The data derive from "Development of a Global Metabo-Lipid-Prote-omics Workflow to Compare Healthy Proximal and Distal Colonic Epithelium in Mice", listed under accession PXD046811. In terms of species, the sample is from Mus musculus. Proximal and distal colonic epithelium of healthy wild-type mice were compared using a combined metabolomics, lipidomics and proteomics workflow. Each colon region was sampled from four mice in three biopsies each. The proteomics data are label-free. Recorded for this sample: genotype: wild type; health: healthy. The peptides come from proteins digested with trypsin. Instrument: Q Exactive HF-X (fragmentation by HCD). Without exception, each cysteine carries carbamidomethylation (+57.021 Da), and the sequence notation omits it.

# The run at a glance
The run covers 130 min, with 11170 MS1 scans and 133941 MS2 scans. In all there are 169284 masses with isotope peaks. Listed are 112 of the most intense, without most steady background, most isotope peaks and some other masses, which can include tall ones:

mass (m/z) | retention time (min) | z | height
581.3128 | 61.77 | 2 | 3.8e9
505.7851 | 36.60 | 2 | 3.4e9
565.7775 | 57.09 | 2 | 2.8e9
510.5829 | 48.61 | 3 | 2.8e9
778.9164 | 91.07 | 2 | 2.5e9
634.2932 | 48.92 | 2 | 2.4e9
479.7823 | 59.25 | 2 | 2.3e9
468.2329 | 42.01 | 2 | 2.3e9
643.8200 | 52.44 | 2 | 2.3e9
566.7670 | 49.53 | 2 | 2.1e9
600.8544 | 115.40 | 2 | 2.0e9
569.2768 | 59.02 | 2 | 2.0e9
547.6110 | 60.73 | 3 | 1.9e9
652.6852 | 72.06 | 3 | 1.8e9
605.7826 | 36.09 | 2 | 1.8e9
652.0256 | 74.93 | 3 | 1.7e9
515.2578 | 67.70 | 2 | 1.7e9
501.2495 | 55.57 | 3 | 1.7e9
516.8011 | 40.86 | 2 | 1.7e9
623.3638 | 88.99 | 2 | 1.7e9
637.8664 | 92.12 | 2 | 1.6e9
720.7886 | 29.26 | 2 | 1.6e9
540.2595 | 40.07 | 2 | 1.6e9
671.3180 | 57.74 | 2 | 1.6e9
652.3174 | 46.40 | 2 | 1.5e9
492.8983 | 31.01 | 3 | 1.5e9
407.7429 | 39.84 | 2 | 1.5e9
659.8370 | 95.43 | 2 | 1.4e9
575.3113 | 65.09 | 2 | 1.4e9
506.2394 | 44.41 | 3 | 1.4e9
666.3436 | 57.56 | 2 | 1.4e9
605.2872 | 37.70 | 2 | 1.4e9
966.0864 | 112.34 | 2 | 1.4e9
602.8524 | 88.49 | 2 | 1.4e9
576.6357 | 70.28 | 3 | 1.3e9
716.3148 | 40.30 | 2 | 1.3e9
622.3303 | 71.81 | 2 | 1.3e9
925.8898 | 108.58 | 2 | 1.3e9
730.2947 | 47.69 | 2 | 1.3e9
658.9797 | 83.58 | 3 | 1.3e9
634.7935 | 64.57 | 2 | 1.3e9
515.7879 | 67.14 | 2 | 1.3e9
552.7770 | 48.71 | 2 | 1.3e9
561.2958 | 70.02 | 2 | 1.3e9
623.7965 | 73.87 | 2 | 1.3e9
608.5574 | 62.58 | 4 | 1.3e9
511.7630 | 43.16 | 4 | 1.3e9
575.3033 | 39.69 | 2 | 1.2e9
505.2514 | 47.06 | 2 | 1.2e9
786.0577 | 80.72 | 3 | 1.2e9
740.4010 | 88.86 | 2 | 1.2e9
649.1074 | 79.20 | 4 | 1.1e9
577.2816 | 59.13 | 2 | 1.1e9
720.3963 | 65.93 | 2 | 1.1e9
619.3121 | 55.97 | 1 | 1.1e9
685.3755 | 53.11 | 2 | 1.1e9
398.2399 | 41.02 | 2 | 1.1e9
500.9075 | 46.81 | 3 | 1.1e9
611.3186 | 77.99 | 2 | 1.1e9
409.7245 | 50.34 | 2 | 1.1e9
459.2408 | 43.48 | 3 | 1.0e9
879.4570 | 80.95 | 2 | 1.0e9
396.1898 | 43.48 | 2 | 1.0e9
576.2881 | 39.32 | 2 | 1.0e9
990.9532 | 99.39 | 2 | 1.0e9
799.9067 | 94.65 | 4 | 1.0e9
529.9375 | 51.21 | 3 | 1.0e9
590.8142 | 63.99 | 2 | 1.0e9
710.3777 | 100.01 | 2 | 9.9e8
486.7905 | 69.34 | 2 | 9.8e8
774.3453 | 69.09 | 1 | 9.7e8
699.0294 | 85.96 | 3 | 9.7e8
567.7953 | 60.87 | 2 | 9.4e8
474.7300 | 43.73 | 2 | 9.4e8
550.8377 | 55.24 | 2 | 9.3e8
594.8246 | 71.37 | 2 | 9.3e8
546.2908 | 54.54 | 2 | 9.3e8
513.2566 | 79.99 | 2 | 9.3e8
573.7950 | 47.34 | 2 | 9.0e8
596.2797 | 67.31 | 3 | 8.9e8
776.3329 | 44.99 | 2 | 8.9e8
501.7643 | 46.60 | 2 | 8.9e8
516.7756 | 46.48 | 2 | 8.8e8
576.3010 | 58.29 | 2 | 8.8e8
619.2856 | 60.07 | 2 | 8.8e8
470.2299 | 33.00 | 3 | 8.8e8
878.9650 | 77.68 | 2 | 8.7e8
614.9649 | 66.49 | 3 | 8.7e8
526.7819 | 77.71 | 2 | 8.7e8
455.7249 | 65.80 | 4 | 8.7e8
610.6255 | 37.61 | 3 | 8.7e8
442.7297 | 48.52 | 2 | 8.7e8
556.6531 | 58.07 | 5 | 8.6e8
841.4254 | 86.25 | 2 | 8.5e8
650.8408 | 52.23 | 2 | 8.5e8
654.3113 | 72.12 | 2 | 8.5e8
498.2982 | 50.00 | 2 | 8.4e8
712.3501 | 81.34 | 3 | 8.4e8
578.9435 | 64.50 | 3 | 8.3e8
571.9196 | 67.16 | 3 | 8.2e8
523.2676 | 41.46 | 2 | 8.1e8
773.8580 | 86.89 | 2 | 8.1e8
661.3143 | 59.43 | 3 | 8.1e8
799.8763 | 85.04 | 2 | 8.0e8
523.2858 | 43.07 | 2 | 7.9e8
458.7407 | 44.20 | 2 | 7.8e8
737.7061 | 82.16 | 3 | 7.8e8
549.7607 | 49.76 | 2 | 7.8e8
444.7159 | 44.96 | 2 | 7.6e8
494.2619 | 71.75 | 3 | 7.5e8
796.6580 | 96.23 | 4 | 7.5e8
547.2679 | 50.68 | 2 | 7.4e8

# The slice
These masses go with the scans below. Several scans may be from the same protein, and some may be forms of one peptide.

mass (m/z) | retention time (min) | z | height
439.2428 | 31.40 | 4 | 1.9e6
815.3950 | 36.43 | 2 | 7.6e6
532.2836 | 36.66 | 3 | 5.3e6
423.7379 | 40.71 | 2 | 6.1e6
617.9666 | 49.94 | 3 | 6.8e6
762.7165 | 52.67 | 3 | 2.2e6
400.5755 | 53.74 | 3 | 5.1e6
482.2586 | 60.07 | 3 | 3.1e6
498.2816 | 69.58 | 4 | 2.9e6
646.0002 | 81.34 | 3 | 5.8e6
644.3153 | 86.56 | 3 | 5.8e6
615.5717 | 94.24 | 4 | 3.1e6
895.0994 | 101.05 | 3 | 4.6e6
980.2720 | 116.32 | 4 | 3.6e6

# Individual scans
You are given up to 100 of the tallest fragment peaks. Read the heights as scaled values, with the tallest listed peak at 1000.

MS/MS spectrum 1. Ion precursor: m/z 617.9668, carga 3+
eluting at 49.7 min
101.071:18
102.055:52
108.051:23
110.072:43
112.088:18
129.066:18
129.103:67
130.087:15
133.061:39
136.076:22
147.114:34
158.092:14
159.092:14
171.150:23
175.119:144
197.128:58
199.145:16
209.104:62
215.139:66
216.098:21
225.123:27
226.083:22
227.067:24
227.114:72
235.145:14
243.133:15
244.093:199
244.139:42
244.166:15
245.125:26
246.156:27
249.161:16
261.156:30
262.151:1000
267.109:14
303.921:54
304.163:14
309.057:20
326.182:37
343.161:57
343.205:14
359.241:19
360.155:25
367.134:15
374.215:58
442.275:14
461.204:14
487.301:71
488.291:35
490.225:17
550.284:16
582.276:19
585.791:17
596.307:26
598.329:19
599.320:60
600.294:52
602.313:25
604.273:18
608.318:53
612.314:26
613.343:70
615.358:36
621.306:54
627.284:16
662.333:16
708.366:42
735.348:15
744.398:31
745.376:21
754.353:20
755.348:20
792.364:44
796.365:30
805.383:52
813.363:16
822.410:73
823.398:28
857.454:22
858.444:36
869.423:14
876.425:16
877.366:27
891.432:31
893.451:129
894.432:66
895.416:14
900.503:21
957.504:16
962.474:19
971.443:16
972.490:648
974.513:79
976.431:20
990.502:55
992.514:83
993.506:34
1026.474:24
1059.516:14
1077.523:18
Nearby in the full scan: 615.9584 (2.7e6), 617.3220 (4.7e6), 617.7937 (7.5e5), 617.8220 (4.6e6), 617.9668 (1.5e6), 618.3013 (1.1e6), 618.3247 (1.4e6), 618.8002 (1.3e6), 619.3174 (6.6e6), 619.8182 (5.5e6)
First choice: ELEEQHEVNEQLQAR
Conf.: 0.99
Protein: Cingulin (Cgn, P59242)
Fragment matches: [(175.119, "y1"), (246.156, "y2"), (374.215, "y3"), (487.301, "y4"), (615.358, "y5"), (744.398, "y6"), (858.444, "y7"), (957.504, "y8"), (612.314, "y10(2+)"), (805.383, "y13(2+)"), (243.133, "b2"), (158.092, "y1-NH3"), (598.329, "y5-NH3"), (225.123, "b2-H2O"), (877.366, "b7-H2O"), (976.431, "b8-H2O"), (102.055, "a1"), (215.139, "a2"), (101.071, "imm Q"), (110.072, "imm H"), (112.088, "imm R-NH3")]
Probable co-eluting peptide: SRVVGNPFDSR [z=2] - b2 244.139, y2 262.151, b4 442.275, b6 613.343, y6 735.348, y7 792.364, y8 891.432, b9 972.490, y9 990.502, b10 1059.516

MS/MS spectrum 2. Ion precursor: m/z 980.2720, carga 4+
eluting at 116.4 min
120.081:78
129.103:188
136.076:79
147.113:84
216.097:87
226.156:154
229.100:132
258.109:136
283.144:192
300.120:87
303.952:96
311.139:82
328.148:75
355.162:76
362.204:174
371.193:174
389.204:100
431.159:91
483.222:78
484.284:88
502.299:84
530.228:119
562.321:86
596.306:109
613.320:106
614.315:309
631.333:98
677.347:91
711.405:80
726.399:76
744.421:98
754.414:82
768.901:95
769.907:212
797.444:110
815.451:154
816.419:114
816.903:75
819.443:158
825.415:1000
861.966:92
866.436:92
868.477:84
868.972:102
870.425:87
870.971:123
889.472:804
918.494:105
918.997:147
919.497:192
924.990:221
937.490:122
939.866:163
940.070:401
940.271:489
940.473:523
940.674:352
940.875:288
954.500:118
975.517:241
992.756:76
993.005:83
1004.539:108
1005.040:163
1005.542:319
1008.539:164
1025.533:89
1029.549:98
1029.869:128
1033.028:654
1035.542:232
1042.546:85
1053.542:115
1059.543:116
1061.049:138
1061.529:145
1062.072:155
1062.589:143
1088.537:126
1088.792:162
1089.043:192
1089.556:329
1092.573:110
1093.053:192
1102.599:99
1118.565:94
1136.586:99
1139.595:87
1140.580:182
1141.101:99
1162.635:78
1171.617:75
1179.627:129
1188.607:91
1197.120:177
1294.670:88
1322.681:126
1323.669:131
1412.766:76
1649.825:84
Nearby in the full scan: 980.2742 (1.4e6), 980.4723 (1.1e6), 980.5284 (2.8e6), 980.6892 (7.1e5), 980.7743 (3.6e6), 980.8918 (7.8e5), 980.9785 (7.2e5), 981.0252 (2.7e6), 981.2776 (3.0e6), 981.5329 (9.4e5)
First choice: STSLLELAPKPTSSINTIDTAPLSSVDSLINKFDSQK
Conf.: 0.90
Protein: Cingulin (Cgn, P59242)
Fragment matches: [(147.113, "y1"), (362.204, "y3"), (866.436, "y7"), (1179.627, "y10"), (1294.670, "y11"), (889.472, "y16(2+)"), (924.990, "y17(2+)"), (975.517, "y18(2+)"), (1033.028, "y19(2+)"), (1089.556, "y20(2+)"), (1197.120, "y22(2+)"), (1139.595, "y32(3+)"), (389.204, "b4"), (631.333, "b6"), (744.421, "b7"), (815.451, "b8"), (1412.766, "b14"), (870.971, "b17(2+)"), (1035.542, "b20(2+)"), (129.103, "y1-H2O"), (1188.607, "y22-NH3(2+)"), (258.109, "b3-H2O"), (371.193, "b4-H2O"), (484.284, "b5-H2O"), (613.320, "b6-H2O"), (726.399, "b7-H2O"), (797.444, "b8-H2O"), (754.414, "b15-H2O(2+)"), (861.966, "b17-H2O(2+)"), (918.494, "b18-H2O(2+)"), (918.997, "b18-NH3(2+)"), (1062.072, "b21-H2O(2+)"), (120.081, "imm F"), (919.497, "b18-NH3(2+) M+1")]

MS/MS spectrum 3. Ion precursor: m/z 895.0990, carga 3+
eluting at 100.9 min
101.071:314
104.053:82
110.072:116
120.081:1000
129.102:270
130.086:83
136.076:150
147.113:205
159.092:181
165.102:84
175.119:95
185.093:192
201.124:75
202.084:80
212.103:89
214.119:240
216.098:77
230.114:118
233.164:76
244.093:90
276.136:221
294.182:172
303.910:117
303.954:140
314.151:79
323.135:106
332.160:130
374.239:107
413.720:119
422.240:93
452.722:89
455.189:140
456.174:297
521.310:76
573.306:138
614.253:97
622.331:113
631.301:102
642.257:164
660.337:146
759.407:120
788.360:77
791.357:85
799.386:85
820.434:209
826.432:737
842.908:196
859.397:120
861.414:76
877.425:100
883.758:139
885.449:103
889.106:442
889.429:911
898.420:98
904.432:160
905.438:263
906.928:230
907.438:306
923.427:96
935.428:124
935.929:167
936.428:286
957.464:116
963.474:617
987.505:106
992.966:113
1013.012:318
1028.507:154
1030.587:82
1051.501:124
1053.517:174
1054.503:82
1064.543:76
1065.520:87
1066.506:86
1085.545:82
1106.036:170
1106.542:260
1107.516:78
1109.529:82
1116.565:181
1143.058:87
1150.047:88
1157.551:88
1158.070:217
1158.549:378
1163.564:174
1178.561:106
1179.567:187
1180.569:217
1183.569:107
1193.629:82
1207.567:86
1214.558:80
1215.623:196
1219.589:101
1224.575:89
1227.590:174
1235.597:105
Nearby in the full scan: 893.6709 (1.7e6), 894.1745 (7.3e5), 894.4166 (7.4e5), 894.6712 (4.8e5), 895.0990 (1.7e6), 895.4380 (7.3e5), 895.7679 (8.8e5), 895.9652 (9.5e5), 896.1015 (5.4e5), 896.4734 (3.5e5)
First choice: QTQDWVLQSFEETRDPAMVQFK
Conf.: 0.99
Protein: Cingulin (Cgn, P59242)
Fragment matches: [(147.113, "y1"), (294.182, "y2"), (422.240, "y3"), (521.310, "y4"), (820.434, "y7"), (799.386, "y13(2+)"), (842.908, "y14(2+)"), (906.928, "y15(2+)"), (963.474, "y16(2+)"), (1013.012, "y17(2+)"), (1106.036, "y18(2+)"), (1163.564, "y19(2+)"), (1227.590, "y20(2+)"), (230.114, "b2"), (129.102, "y1-H2O"), (130.086, "y1-NH3"), (898.420, "y15-NH3(2+)"), (212.103, "b2-H2O"), (455.189, "b4-H2O"), (456.174, "b4-NH3"), (642.257, "b5-NH3"), (923.427, "b15-H2O(2+)"), (101.071, "a1"), (889.106, "precursor-H2O(3+)"), (889.429, "precursor-NH3(3+)"), (104.053, "imm M"), (120.081, "imm F"), (159.092, "imm W"), (1106.542, "y18(2+) M+1")]

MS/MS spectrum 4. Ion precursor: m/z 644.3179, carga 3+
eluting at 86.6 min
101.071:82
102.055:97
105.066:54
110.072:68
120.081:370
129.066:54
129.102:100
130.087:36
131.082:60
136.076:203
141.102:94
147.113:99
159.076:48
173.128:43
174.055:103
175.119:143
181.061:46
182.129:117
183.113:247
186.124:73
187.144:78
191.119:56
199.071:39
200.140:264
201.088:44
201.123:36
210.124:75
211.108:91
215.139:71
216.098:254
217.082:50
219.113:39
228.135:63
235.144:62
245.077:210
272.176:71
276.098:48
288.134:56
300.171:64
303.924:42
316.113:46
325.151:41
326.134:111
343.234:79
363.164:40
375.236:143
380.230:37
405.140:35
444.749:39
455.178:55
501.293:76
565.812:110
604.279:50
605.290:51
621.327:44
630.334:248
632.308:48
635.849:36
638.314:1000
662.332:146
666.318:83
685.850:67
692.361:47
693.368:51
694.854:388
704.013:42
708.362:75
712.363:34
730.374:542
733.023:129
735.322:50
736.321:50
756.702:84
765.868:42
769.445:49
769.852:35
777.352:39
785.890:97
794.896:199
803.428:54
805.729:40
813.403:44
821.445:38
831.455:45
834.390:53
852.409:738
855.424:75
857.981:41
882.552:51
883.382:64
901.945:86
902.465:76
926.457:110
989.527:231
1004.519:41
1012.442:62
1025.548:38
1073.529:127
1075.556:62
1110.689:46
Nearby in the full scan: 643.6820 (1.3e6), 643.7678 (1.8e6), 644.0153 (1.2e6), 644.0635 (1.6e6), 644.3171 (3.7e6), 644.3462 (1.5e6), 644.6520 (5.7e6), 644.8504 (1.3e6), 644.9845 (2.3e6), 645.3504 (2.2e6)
First choice: QVDEAEEEIERLDSLR
Conf.: 0.99
Protein: Cingulin (Cgn, P59242)
Fragment matches: [(175.119, "y1"), (375.236, "y3"), (380.230, "y6(2+)"), (444.749, "y7(2+)"), (501.293, "y8(2+)"), (565.812, "y9(2+)"), (630.334, "y10(2+)"), (694.854, "y11(2+)"), (730.374, "y12(2+)"), (794.896, "y13(2+)"), (852.409, "y14(2+)"), (901.945, "y15(2+)"), (228.135, "b2"), (621.327, "y10-H2O(2+)"), (685.850, "y11-H2O(2+)"), (785.890, "y13-H2O(2+)"), (210.124, "b2-H2O"), (211.108, "b2-NH3"), (325.151, "b3-H2O"), (326.134, "b3-NH3"), (455.178, "b4-NH3"), (769.852, "b13-H2O(2+)"), (101.071, "a1"), (200.140, "a2"), (638.314, "precursor-H2O(3+)"), (173.128, "int. SL-CO"), (183.113, "int. SL-H2O"), (201.088, "int. EA"), (201.123, "int. SL"), (217.082, "int. DE-CO"), (245.077, "int. DE"), (316.113, "int. DEA"), (102.055, "imm E")]

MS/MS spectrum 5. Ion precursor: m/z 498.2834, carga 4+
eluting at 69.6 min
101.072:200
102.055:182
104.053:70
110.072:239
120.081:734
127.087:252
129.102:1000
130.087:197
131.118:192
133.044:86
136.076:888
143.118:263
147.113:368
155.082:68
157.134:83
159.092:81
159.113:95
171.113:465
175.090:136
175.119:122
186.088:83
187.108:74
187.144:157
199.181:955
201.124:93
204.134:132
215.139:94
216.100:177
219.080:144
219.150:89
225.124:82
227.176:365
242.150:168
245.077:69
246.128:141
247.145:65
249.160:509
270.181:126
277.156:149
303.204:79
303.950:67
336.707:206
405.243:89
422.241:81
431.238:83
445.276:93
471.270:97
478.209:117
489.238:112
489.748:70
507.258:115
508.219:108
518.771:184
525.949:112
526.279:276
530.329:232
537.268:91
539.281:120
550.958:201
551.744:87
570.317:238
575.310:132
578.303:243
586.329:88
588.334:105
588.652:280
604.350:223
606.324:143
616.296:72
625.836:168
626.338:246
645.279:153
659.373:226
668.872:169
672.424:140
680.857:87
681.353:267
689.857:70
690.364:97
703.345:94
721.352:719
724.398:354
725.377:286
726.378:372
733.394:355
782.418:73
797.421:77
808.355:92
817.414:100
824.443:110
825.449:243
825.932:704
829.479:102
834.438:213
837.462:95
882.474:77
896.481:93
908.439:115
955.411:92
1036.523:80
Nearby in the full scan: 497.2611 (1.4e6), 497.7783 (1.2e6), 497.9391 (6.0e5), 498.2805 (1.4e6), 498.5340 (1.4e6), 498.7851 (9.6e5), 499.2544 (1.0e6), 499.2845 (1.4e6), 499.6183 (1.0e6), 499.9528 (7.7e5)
First choice: LLLGQEEGLRHGLEAQVK
Conf.: 0.99
Protein: Cingulin (Cgn, P59242)
Fragment matches: [(147.113, "y1"), (445.276, "y4"), (604.350, "y11(2+)"), (668.872, "y12(2+)"), (733.394, "y13(2+)"), (797.421, "y14(2+)"), (825.932, "y15(2+)"), (550.958, "y15(3+)"), (882.474, "y16(2+)"), (588.652, "y16(3+)"), (227.176, "b2"), (129.102, "y1-H2O"), (130.087, "y1-NH3"), (817.414, "y15-NH3(2+)"), (199.181, "a2"), (101.072, "imm Q"), (102.055, "imm E"), (110.072, "imm H")]

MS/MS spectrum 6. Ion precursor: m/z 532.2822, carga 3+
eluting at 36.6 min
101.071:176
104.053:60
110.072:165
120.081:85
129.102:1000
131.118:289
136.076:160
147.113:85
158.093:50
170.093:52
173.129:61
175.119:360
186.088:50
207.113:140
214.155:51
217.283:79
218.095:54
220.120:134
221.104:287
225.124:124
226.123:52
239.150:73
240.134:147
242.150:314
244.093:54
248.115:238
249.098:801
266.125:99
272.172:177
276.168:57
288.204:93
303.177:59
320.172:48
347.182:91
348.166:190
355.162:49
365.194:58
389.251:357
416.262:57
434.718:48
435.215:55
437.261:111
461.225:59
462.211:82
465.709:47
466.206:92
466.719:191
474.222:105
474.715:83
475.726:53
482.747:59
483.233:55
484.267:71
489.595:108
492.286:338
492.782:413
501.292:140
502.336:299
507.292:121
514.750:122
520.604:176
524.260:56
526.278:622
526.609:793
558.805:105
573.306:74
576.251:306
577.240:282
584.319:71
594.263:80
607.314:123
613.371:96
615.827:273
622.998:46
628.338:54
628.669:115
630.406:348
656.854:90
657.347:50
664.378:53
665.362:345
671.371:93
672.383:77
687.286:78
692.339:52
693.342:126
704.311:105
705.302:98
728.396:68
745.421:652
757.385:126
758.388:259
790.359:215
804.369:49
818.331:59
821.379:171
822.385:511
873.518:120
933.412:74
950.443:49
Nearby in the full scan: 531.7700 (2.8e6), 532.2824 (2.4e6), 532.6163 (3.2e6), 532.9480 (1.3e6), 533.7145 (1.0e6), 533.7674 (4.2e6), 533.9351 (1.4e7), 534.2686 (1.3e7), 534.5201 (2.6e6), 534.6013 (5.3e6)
First choice: QHVNDQKDQLTLR
Conf.: 0.99
Protein: Cingulin (Cgn, P59242)
Fragment matches: [(175.119, "y1"), (288.204, "y2"), (389.251, "y3"), (502.336, "y4"), (745.421, "y6"), (873.518, "y7"), (437.261, "y7(2+)"), (501.292, "y8(2+)"), (558.805, "y9(2+)"), (615.827, "y10(2+)"), (665.362, "y11(2+)"), (489.595, "y12(3+)"), (266.125, "b2"), (365.194, "b3"), (594.263, "b5"), (158.093, "y1-NH3"), (613.371, "y5-NH3"), (728.396, "y6-NH3"), (492.286, "y8-H2O(2+)"), (492.782, "y8-NH3(2+)"), (607.314, "y10-NH3(2+)"), (656.854, "y11-NH3(2+)"), (248.115, "b2-H2O"), (249.098, "b2-NH3"), (347.182, "b3-H2O"), (348.166, "b3-NH3"), (461.225, "b4-H2O"), (462.211, "b4-NH3"), (576.251, "b5-H2O"), (577.240, "b5-NH3"), (704.311, "b6-H2O"), (705.302, "b6-NH3"), (474.222, "b8-H2O(2+)"), (474.715, "b8-NH3(2+)"), (101.071, "a1"), (526.278, "precursor-H2O(3+)"), (526.609, "precursor-NH3(3+)"), (214.155, "int. QL-CO"), (242.150, "int. QL"), (244.093, "int. DQ"), (466.206, "int. HVND"), (110.072, "imm H")]

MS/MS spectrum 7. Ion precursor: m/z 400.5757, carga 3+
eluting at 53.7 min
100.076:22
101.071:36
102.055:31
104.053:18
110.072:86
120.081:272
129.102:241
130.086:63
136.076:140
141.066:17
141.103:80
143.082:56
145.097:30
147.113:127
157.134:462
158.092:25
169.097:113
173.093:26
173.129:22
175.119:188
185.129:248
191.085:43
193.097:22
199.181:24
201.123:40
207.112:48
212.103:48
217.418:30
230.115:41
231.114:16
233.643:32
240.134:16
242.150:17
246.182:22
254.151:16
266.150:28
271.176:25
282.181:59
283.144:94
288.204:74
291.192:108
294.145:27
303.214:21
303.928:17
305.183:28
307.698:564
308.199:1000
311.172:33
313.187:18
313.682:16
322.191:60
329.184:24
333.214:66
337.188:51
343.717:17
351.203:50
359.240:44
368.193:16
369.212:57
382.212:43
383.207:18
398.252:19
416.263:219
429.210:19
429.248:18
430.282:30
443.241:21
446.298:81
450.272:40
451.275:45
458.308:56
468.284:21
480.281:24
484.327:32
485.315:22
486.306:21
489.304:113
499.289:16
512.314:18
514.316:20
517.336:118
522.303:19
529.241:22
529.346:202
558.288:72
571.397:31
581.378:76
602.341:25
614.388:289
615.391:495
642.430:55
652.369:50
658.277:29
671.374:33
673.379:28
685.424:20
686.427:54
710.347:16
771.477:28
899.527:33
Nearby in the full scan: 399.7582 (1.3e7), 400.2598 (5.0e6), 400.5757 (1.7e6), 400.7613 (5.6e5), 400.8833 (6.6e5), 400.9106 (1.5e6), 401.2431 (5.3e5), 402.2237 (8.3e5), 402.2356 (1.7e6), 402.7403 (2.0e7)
First choice: ATKQELLQLR
Conf.: 0.90
Protein: Cingulin (Cgn, P59242)
Fragment matches: [(175.119, "y1"), (288.204, "y2"), (416.263, "y3"), (529.346, "y4"), (642.430, "y5"), (771.477, "y6"), (899.527, "y7"), (450.272, "y7(2+)"), (514.316, "y8(2+)"), (173.093, "b2"), (429.248, "b4"), (558.288, "b5"), (671.374, "b6"), (158.092, "y1-NH3"), (271.176, "y2-NH3"), (398.252, "y3-H2O"), (512.314, "y4-NH3"), (145.097, "a2"), (101.071, "imm Q"), (102.055, "imm E")]
Probable co-eluting peptide: LAPALSVK [z=2] - y1 147.113, b2 185.129, y2 246.182, b3 282.181, y3 333.214, y4 446.298, y5 517.336, y6 614.388, y7 685.424

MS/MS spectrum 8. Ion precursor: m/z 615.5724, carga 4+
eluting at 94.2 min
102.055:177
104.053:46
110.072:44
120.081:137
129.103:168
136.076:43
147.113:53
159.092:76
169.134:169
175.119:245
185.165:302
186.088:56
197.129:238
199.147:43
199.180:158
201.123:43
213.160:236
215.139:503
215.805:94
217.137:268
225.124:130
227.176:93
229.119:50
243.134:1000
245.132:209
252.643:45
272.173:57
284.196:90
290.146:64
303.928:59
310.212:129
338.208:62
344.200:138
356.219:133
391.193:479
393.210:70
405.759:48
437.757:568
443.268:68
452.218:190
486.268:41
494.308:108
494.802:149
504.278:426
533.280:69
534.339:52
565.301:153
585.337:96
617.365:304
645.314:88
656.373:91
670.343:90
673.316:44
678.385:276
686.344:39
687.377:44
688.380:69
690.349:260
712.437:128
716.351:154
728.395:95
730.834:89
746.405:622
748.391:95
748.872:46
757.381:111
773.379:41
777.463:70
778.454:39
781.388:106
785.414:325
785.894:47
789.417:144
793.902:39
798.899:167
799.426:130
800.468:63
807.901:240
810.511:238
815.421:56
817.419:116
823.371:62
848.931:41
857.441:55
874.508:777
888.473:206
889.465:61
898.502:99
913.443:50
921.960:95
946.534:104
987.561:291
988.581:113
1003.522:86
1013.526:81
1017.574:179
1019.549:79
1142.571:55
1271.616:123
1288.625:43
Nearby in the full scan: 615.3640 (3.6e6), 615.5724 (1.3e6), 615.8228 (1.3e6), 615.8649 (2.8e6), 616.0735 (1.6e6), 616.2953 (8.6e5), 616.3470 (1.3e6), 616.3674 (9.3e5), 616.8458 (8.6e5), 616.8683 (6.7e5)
First choice: VSRLEAELDEEKNTVELLTDR
Conf.: 0.99
Protein: Cingulin (Cgn, P59242)
Fragment matches: [(175.119, "y1"), (290.146, "y2"), (391.193, "y3"), (504.278, "y4"), (252.643, "y4(2+)"), (617.365, "y5"), (746.405, "y6"), (781.388, "y13(2+)"), (585.337, "b5"), (656.373, "b6"), (785.414, "b7"), (393.210, "b7(2+)"), (898.502, "b8"), (1013.526, "b9"), (1142.571, "b10"), (1271.616, "b11"), (757.381, "b13(2+)"), (807.901, "b14(2+)"), (857.441, "b15(2+)"), (921.960, "b16(2+)"), (486.268, "y4-H2O"), (728.395, "y6-H2O"), (748.872, "b13-NH3(2+)"), (798.899, "b14-H2O(2+)"), (848.931, "b15-NH3(2+)"), (913.443, "b16-NH3(2+)"), (102.055, "imm E")]
Probable co-eluting peptide: ELLPVLISAM[+15.9949]K [z=2] - y1 147.113, b2 243.134, b3 356.219, y4 452.218, y5 565.301, y6 678.385, y8 874.508

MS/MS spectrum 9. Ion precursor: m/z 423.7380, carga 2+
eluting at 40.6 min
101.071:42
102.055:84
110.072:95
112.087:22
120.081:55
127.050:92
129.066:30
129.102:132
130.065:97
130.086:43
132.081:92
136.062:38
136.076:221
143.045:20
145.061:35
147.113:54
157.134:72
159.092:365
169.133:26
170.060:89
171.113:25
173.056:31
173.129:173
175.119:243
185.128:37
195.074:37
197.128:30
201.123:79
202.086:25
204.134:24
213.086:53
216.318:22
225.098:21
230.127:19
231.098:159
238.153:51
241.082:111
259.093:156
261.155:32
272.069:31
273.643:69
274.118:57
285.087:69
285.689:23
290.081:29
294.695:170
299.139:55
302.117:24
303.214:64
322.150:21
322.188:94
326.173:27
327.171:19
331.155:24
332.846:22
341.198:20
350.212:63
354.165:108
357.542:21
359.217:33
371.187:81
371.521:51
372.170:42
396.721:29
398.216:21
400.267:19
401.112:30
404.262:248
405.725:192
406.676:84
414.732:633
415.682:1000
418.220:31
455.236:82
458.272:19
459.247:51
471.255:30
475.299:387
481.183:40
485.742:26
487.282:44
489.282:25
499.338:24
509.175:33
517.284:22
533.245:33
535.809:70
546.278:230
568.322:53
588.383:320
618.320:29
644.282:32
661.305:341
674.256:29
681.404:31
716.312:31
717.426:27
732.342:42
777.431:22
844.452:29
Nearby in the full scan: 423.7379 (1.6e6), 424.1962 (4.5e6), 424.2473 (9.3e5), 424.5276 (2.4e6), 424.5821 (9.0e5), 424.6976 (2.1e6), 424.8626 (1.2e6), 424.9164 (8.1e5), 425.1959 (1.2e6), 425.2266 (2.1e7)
First choice: EELARTK
Conf.: 0.45
Other candidates: EELRATK, probability 0.30
These differ by one swap of neighbours.
Fragment matches (top candidate): [(147.113, "y1"), (404.262, "y3"), (475.299, "y4"), (238.153, "y4(2+)"), (588.383, "y5"), (294.695, "y5(2+)"), (717.426, "y6"), (359.217, "y6(2+)"), (259.093, "b2"), (129.102, "y1-H2O"), (130.086, "y1-NH3"), (458.272, "y4-NH3"), (285.689, "y5-H2O(2+)"), (350.212, "y6-H2O(2+)"), (241.082, "b2-H2O"), (354.165, "b3-H2O"), (102.055, "a1"), (231.098, "a2"), (414.732, "precursor-H2O(2+)"), (112.087, "imm R-NH3")]

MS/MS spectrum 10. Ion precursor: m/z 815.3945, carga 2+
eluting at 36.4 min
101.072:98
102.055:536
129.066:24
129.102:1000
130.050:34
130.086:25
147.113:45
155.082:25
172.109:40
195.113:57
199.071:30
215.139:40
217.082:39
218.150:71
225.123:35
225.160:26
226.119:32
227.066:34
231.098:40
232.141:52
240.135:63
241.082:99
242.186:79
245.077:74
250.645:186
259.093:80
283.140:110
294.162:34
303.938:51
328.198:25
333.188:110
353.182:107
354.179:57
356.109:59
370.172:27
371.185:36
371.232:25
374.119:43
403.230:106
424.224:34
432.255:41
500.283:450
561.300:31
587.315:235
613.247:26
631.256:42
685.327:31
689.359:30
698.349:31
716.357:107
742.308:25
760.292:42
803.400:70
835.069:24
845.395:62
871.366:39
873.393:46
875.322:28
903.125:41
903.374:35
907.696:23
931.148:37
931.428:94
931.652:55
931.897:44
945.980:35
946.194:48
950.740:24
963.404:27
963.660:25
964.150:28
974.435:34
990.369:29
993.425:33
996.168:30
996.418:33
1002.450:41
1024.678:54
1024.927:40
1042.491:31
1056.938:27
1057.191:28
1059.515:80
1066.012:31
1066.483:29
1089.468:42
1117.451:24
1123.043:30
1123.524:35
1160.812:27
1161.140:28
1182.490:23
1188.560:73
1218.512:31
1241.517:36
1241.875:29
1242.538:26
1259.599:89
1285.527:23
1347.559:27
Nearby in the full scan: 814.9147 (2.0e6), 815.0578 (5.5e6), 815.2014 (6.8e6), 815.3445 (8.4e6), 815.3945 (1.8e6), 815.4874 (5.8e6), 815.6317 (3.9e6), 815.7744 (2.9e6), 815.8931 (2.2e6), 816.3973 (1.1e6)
First choice: ELQAEQQNQEVTGR
Conf.: 0.99
Protein: Cingulin (Cgn, P59242)
Fragment matches: [(232.141, "y2"), (333.188, "y3"), (432.255, "y4"), (561.300, "y5"), (689.359, "y6"), (803.400, "y7"), (1059.515, "y9"), (1188.560, "y10"), (1259.599, "y11"), (1042.491, "y9-NH3"), (685.327, "y12-H2O(2+)"), (225.123, "b2-H2O"), (353.182, "b3-H2O"), (424.224, "b4-H2O"), (102.055, "a1"), (215.139, "a2"), (101.072, "imm Q")]

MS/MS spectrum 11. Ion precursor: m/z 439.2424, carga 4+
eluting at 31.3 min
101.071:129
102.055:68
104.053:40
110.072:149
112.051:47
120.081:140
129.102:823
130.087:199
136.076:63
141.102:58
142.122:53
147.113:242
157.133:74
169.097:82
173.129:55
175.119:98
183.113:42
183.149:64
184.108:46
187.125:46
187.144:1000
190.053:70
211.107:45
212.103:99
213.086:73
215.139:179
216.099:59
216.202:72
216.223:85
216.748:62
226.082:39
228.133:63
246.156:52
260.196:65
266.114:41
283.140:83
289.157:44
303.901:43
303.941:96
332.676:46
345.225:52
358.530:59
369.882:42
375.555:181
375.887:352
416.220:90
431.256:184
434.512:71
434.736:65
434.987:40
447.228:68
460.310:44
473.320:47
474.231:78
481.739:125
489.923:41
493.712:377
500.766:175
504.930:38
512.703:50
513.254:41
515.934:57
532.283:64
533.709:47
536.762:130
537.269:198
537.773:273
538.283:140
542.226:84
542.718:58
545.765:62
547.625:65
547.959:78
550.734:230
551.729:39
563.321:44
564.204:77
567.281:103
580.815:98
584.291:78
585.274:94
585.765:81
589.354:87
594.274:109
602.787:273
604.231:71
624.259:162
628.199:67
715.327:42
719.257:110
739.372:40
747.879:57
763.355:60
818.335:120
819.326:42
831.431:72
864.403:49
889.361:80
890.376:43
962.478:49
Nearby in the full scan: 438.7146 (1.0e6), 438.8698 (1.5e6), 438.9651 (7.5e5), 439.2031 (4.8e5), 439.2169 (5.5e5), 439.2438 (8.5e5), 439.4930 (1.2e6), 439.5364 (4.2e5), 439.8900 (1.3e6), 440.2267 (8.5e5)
First choice: LKHSQSPDSGKESLLK
Conf.: 0.99
Protein: Cingulin (Cgn, P59242)
Fragment matches: [(147.113, "y1"), (260.196, "y2"), (187.144, "y3(2+)"), (460.310, "y4"), (589.354, "y5"), (431.256, "y8(2+)"), (358.530, "y10(3+)"), (580.815, "y11(2+)"), (504.930, "y14(3+)"), (547.625, "y15(3+)"), (447.228, "b8(2+)"), (747.879, "b14(2+)"), (129.102, "y1-H2O"), (130.087, "y1-NH3"), (289.157, "b5-NH3(2+)"), (332.676, "b6-NH3(2+)"), (962.478, "b9-H2O"), (481.739, "b9-H2O(2+)"), (739.372, "b14-NH3(2+)"), (434.736, "precursor-H2O(4+)"), (434.987, "precursor-NH3(4+)"), (101.071, "imm Q"), (102.055, "imm E"), (110.072, "imm H"), (547.959, "y15(3+) M+1")]

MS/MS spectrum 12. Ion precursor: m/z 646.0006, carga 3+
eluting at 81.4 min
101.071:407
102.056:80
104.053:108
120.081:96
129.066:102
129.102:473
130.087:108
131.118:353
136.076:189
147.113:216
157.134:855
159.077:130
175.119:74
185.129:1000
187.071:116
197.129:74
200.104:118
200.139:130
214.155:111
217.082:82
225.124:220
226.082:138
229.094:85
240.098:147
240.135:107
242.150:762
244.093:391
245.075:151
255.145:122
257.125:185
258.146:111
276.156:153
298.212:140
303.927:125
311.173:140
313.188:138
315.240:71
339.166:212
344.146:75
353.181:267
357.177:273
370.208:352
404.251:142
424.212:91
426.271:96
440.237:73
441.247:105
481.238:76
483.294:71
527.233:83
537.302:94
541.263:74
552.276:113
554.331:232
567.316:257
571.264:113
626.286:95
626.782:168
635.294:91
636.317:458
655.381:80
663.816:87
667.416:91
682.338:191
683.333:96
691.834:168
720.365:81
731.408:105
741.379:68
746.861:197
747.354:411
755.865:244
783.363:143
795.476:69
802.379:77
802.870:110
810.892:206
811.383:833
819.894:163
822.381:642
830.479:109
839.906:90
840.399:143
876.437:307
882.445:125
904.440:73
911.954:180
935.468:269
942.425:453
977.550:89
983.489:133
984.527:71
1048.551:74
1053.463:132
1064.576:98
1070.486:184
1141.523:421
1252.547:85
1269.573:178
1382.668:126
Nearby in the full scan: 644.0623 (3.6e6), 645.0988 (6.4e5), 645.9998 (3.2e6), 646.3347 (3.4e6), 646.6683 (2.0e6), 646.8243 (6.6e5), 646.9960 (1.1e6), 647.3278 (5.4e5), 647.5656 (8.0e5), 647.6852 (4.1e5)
First choice: LALQQLQAQMEDYKEK
Conf.: 0.99
Protein: Cingulin (Cgn, P59242)
Fragment matches: [(147.113, "y1"), (276.156, "y2"), (404.251, "y3"), (567.316, "y4"), (682.338, "y5"), (811.383, "y6"), (942.425, "y7"), (1070.486, "y8"), (1141.523, "y9"), (571.264, "y9(2+)"), (1269.573, "y10"), (635.294, "y10(2+)"), (1382.668, "y11"), (691.834, "y11(2+)"), (755.865, "y12(2+)"), (819.894, "y13(2+)"), (876.437, "y14(2+)"), (911.954, "y15(2+)"), (185.129, "b2"), (298.212, "b3"), (426.271, "b4"), (554.331, "b5"), (667.416, "b6"), (795.476, "b7"), (129.102, "y1-H2O"), (130.087, "y1-NH3"), (258.146, "y2-H2O"), (1053.463, "y8-NH3"), (527.233, "y8-NH3(2+)"), (1252.547, "y10-NH3"), (626.286, "y10-H2O(2+)"), (626.782, "y10-NH3(2+)"), (746.861, "y12-H2O(2+)"), (747.354, "y12-NH3(2+)"), (810.892, "y13-H2O(2+)"), (537.302, "b5-NH3"), (977.550, "b9-NH3"), (157.134, "a2"), (200.104, "int. QA"), (214.155, "int. LQ-CO"), (217.082, "int. ED-CO"), (242.150, "int. LQ"), (245.075, "int. ED"), (257.125, "int. QQ"), (313.188, "int. ALQ"), (370.208, "int. LQQ"), (441.247, "int. ALQQ"), (483.294, "int. LQQL"), (101.071, "imm Q"), (102.056, "imm E"), (104.053, "imm M"), (136.076, "imm Y")]

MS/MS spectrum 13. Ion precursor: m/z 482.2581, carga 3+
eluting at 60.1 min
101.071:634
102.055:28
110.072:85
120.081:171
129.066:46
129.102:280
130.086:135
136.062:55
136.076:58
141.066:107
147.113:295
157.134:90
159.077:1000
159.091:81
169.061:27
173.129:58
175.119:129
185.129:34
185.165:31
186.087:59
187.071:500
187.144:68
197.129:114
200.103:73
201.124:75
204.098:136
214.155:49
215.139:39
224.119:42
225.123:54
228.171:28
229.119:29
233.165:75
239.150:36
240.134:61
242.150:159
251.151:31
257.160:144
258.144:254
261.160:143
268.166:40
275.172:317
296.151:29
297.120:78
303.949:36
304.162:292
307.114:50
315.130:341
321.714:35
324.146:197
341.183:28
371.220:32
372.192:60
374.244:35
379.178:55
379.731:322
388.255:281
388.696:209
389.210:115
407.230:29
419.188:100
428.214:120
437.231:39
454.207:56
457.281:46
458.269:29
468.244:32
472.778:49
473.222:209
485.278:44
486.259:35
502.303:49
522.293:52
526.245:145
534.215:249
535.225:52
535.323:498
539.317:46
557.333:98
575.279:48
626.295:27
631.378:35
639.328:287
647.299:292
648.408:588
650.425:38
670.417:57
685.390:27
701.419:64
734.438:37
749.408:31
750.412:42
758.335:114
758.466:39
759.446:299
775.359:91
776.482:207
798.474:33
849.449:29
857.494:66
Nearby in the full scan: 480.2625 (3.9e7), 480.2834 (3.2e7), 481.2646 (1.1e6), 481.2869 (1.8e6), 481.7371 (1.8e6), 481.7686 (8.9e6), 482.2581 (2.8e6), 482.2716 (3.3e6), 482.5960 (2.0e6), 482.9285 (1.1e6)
First choice: VKELSIQIDDER
Conf.: 0.90
Protein: Cingulin (Cgn, P59242)
Fragment matches: [(175.119, "y1"), (304.162, "y2"), (419.188, "y3"), (534.215, "y4"), (647.299, "y5"), (775.359, "y6"), (228.171, "b2"), (557.333, "b5"), (670.417, "b6"), (798.474, "b7"), (758.335, "y6-NH3"), (379.178, "y6-H2O(2+)"), (539.317, "b5-H2O"), (101.071, "imm Q"), (102.055, "imm E")]
Probable co-eluting peptide: DAQLFIQK [z=2] - y1 147.113, b2 187.071, y2 275.172, b3 315.130, y3 388.255, b4 428.214, y4 535.323, b5 575.279, y5 648.408

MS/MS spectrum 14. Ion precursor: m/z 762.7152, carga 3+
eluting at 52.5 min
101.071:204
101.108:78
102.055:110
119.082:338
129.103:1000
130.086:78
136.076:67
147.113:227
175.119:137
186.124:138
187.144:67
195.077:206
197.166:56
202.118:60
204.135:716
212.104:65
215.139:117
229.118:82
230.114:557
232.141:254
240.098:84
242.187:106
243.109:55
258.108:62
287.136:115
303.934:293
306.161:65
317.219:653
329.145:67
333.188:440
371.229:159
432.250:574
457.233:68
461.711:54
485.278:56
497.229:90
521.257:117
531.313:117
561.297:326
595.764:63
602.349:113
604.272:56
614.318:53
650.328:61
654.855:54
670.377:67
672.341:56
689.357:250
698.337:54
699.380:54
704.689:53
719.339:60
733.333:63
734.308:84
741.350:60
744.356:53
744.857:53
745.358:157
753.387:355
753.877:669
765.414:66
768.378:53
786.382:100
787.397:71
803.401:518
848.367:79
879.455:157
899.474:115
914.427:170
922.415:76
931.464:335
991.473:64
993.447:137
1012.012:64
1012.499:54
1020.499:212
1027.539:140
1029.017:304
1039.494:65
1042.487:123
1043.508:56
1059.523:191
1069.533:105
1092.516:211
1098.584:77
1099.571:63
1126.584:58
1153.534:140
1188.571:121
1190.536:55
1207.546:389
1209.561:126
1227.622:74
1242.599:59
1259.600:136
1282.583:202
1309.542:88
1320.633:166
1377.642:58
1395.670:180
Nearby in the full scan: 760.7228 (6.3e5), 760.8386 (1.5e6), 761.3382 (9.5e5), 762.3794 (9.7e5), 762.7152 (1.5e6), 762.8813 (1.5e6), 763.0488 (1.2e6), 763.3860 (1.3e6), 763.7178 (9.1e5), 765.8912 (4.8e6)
Relative to scan 10, the neutral mass is about 656.35 Da heavier. The peaks in common include that scan's y3, y4, y5, y6, y7, y9, y10 and y11.
First choice: TQGELKELQAEQQNQEVTGR
Conf.: 0.99
Protein: Cingulin (Cgn, P59242)
Fragment matches: [(175.119, "y1"), (232.141, "y2"), (333.188, "y3"), (432.250, "y4"), (561.297, "y5"), (689.357, "y6"), (803.401, "y7"), (931.464, "y8"), (1059.523, "y9"), (1188.571, "y10"), (1259.600, "y11"), (879.455, "y15(2+)"), (1029.017, "y18(2+)"), (230.114, "b2"), (287.136, "b3"), (899.474, "b8"), (1027.539, "b9"), (1098.584, "b10"), (1227.622, "b11"), (614.318, "b11(2+)"), (672.341, "y6-NH3"), (786.382, "y7-NH3"), (914.427, "y8-NH3"), (457.233, "y8-H2O(2+)"), (1042.487, "y9-NH3"), (521.257, "y9-H2O(2+)"), (1020.499, "y18-NH3(2+)"), (212.104, "b2-H2O"), (768.378, "b7-H2O"), (202.118, "a2"), (329.145, "int. QAE"), (371.229, "int. ELK"), (101.071, "imm Q"), (101.108, "imm K"), (102.055, "imm E")]

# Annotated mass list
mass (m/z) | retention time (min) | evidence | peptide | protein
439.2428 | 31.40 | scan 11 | LKHSQSPDSGKESLLK | Cgn
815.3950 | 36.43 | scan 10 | ELQAEQQNQEVTGR | Cgn
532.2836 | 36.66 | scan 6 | QHVNDQKDQLTLR | Cgn
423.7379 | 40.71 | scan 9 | EELARTK (only a guess) | -
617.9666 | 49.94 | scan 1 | ELEEQHEVNEQLQAR | Cgn
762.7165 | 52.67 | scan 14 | TQGELKELQAEQQNQEVTGR | Cgn
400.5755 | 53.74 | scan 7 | ATKQELLQLR | Cgn
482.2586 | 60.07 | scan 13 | VKELSIQIDDER | Cgn
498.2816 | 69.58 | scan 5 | LLLGQEEGLRHGLEAQVK | Cgn
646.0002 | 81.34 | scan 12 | LALQQLQAQMEDYKEK | Cgn
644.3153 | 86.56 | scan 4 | QVDEAEEEIERLDSLR | Cgn
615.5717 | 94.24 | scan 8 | VSRLEAELDEEKNTVELLTDR | Cgn
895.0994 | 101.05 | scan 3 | QTQDWVLQSFEETRDPAMVQFK | Cgn
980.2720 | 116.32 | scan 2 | STSLLELAPKPTSSINTIDTAPLSSVDSLINKFDSQK | Cgn

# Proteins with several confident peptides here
- Scans 1, 2, 3, 4, 5, 6, 7, 8, 10, 11, 12, 13 and 14: 13 peptides of Cingulin (Cgn, P59242). These scans cover residues 147-183, 260-281, 417-434, 440-455, 572-581, 625-644, 855-870, 959-979, 1070-1094, 1101-1116 and 1122-1136 of its 1191 residues.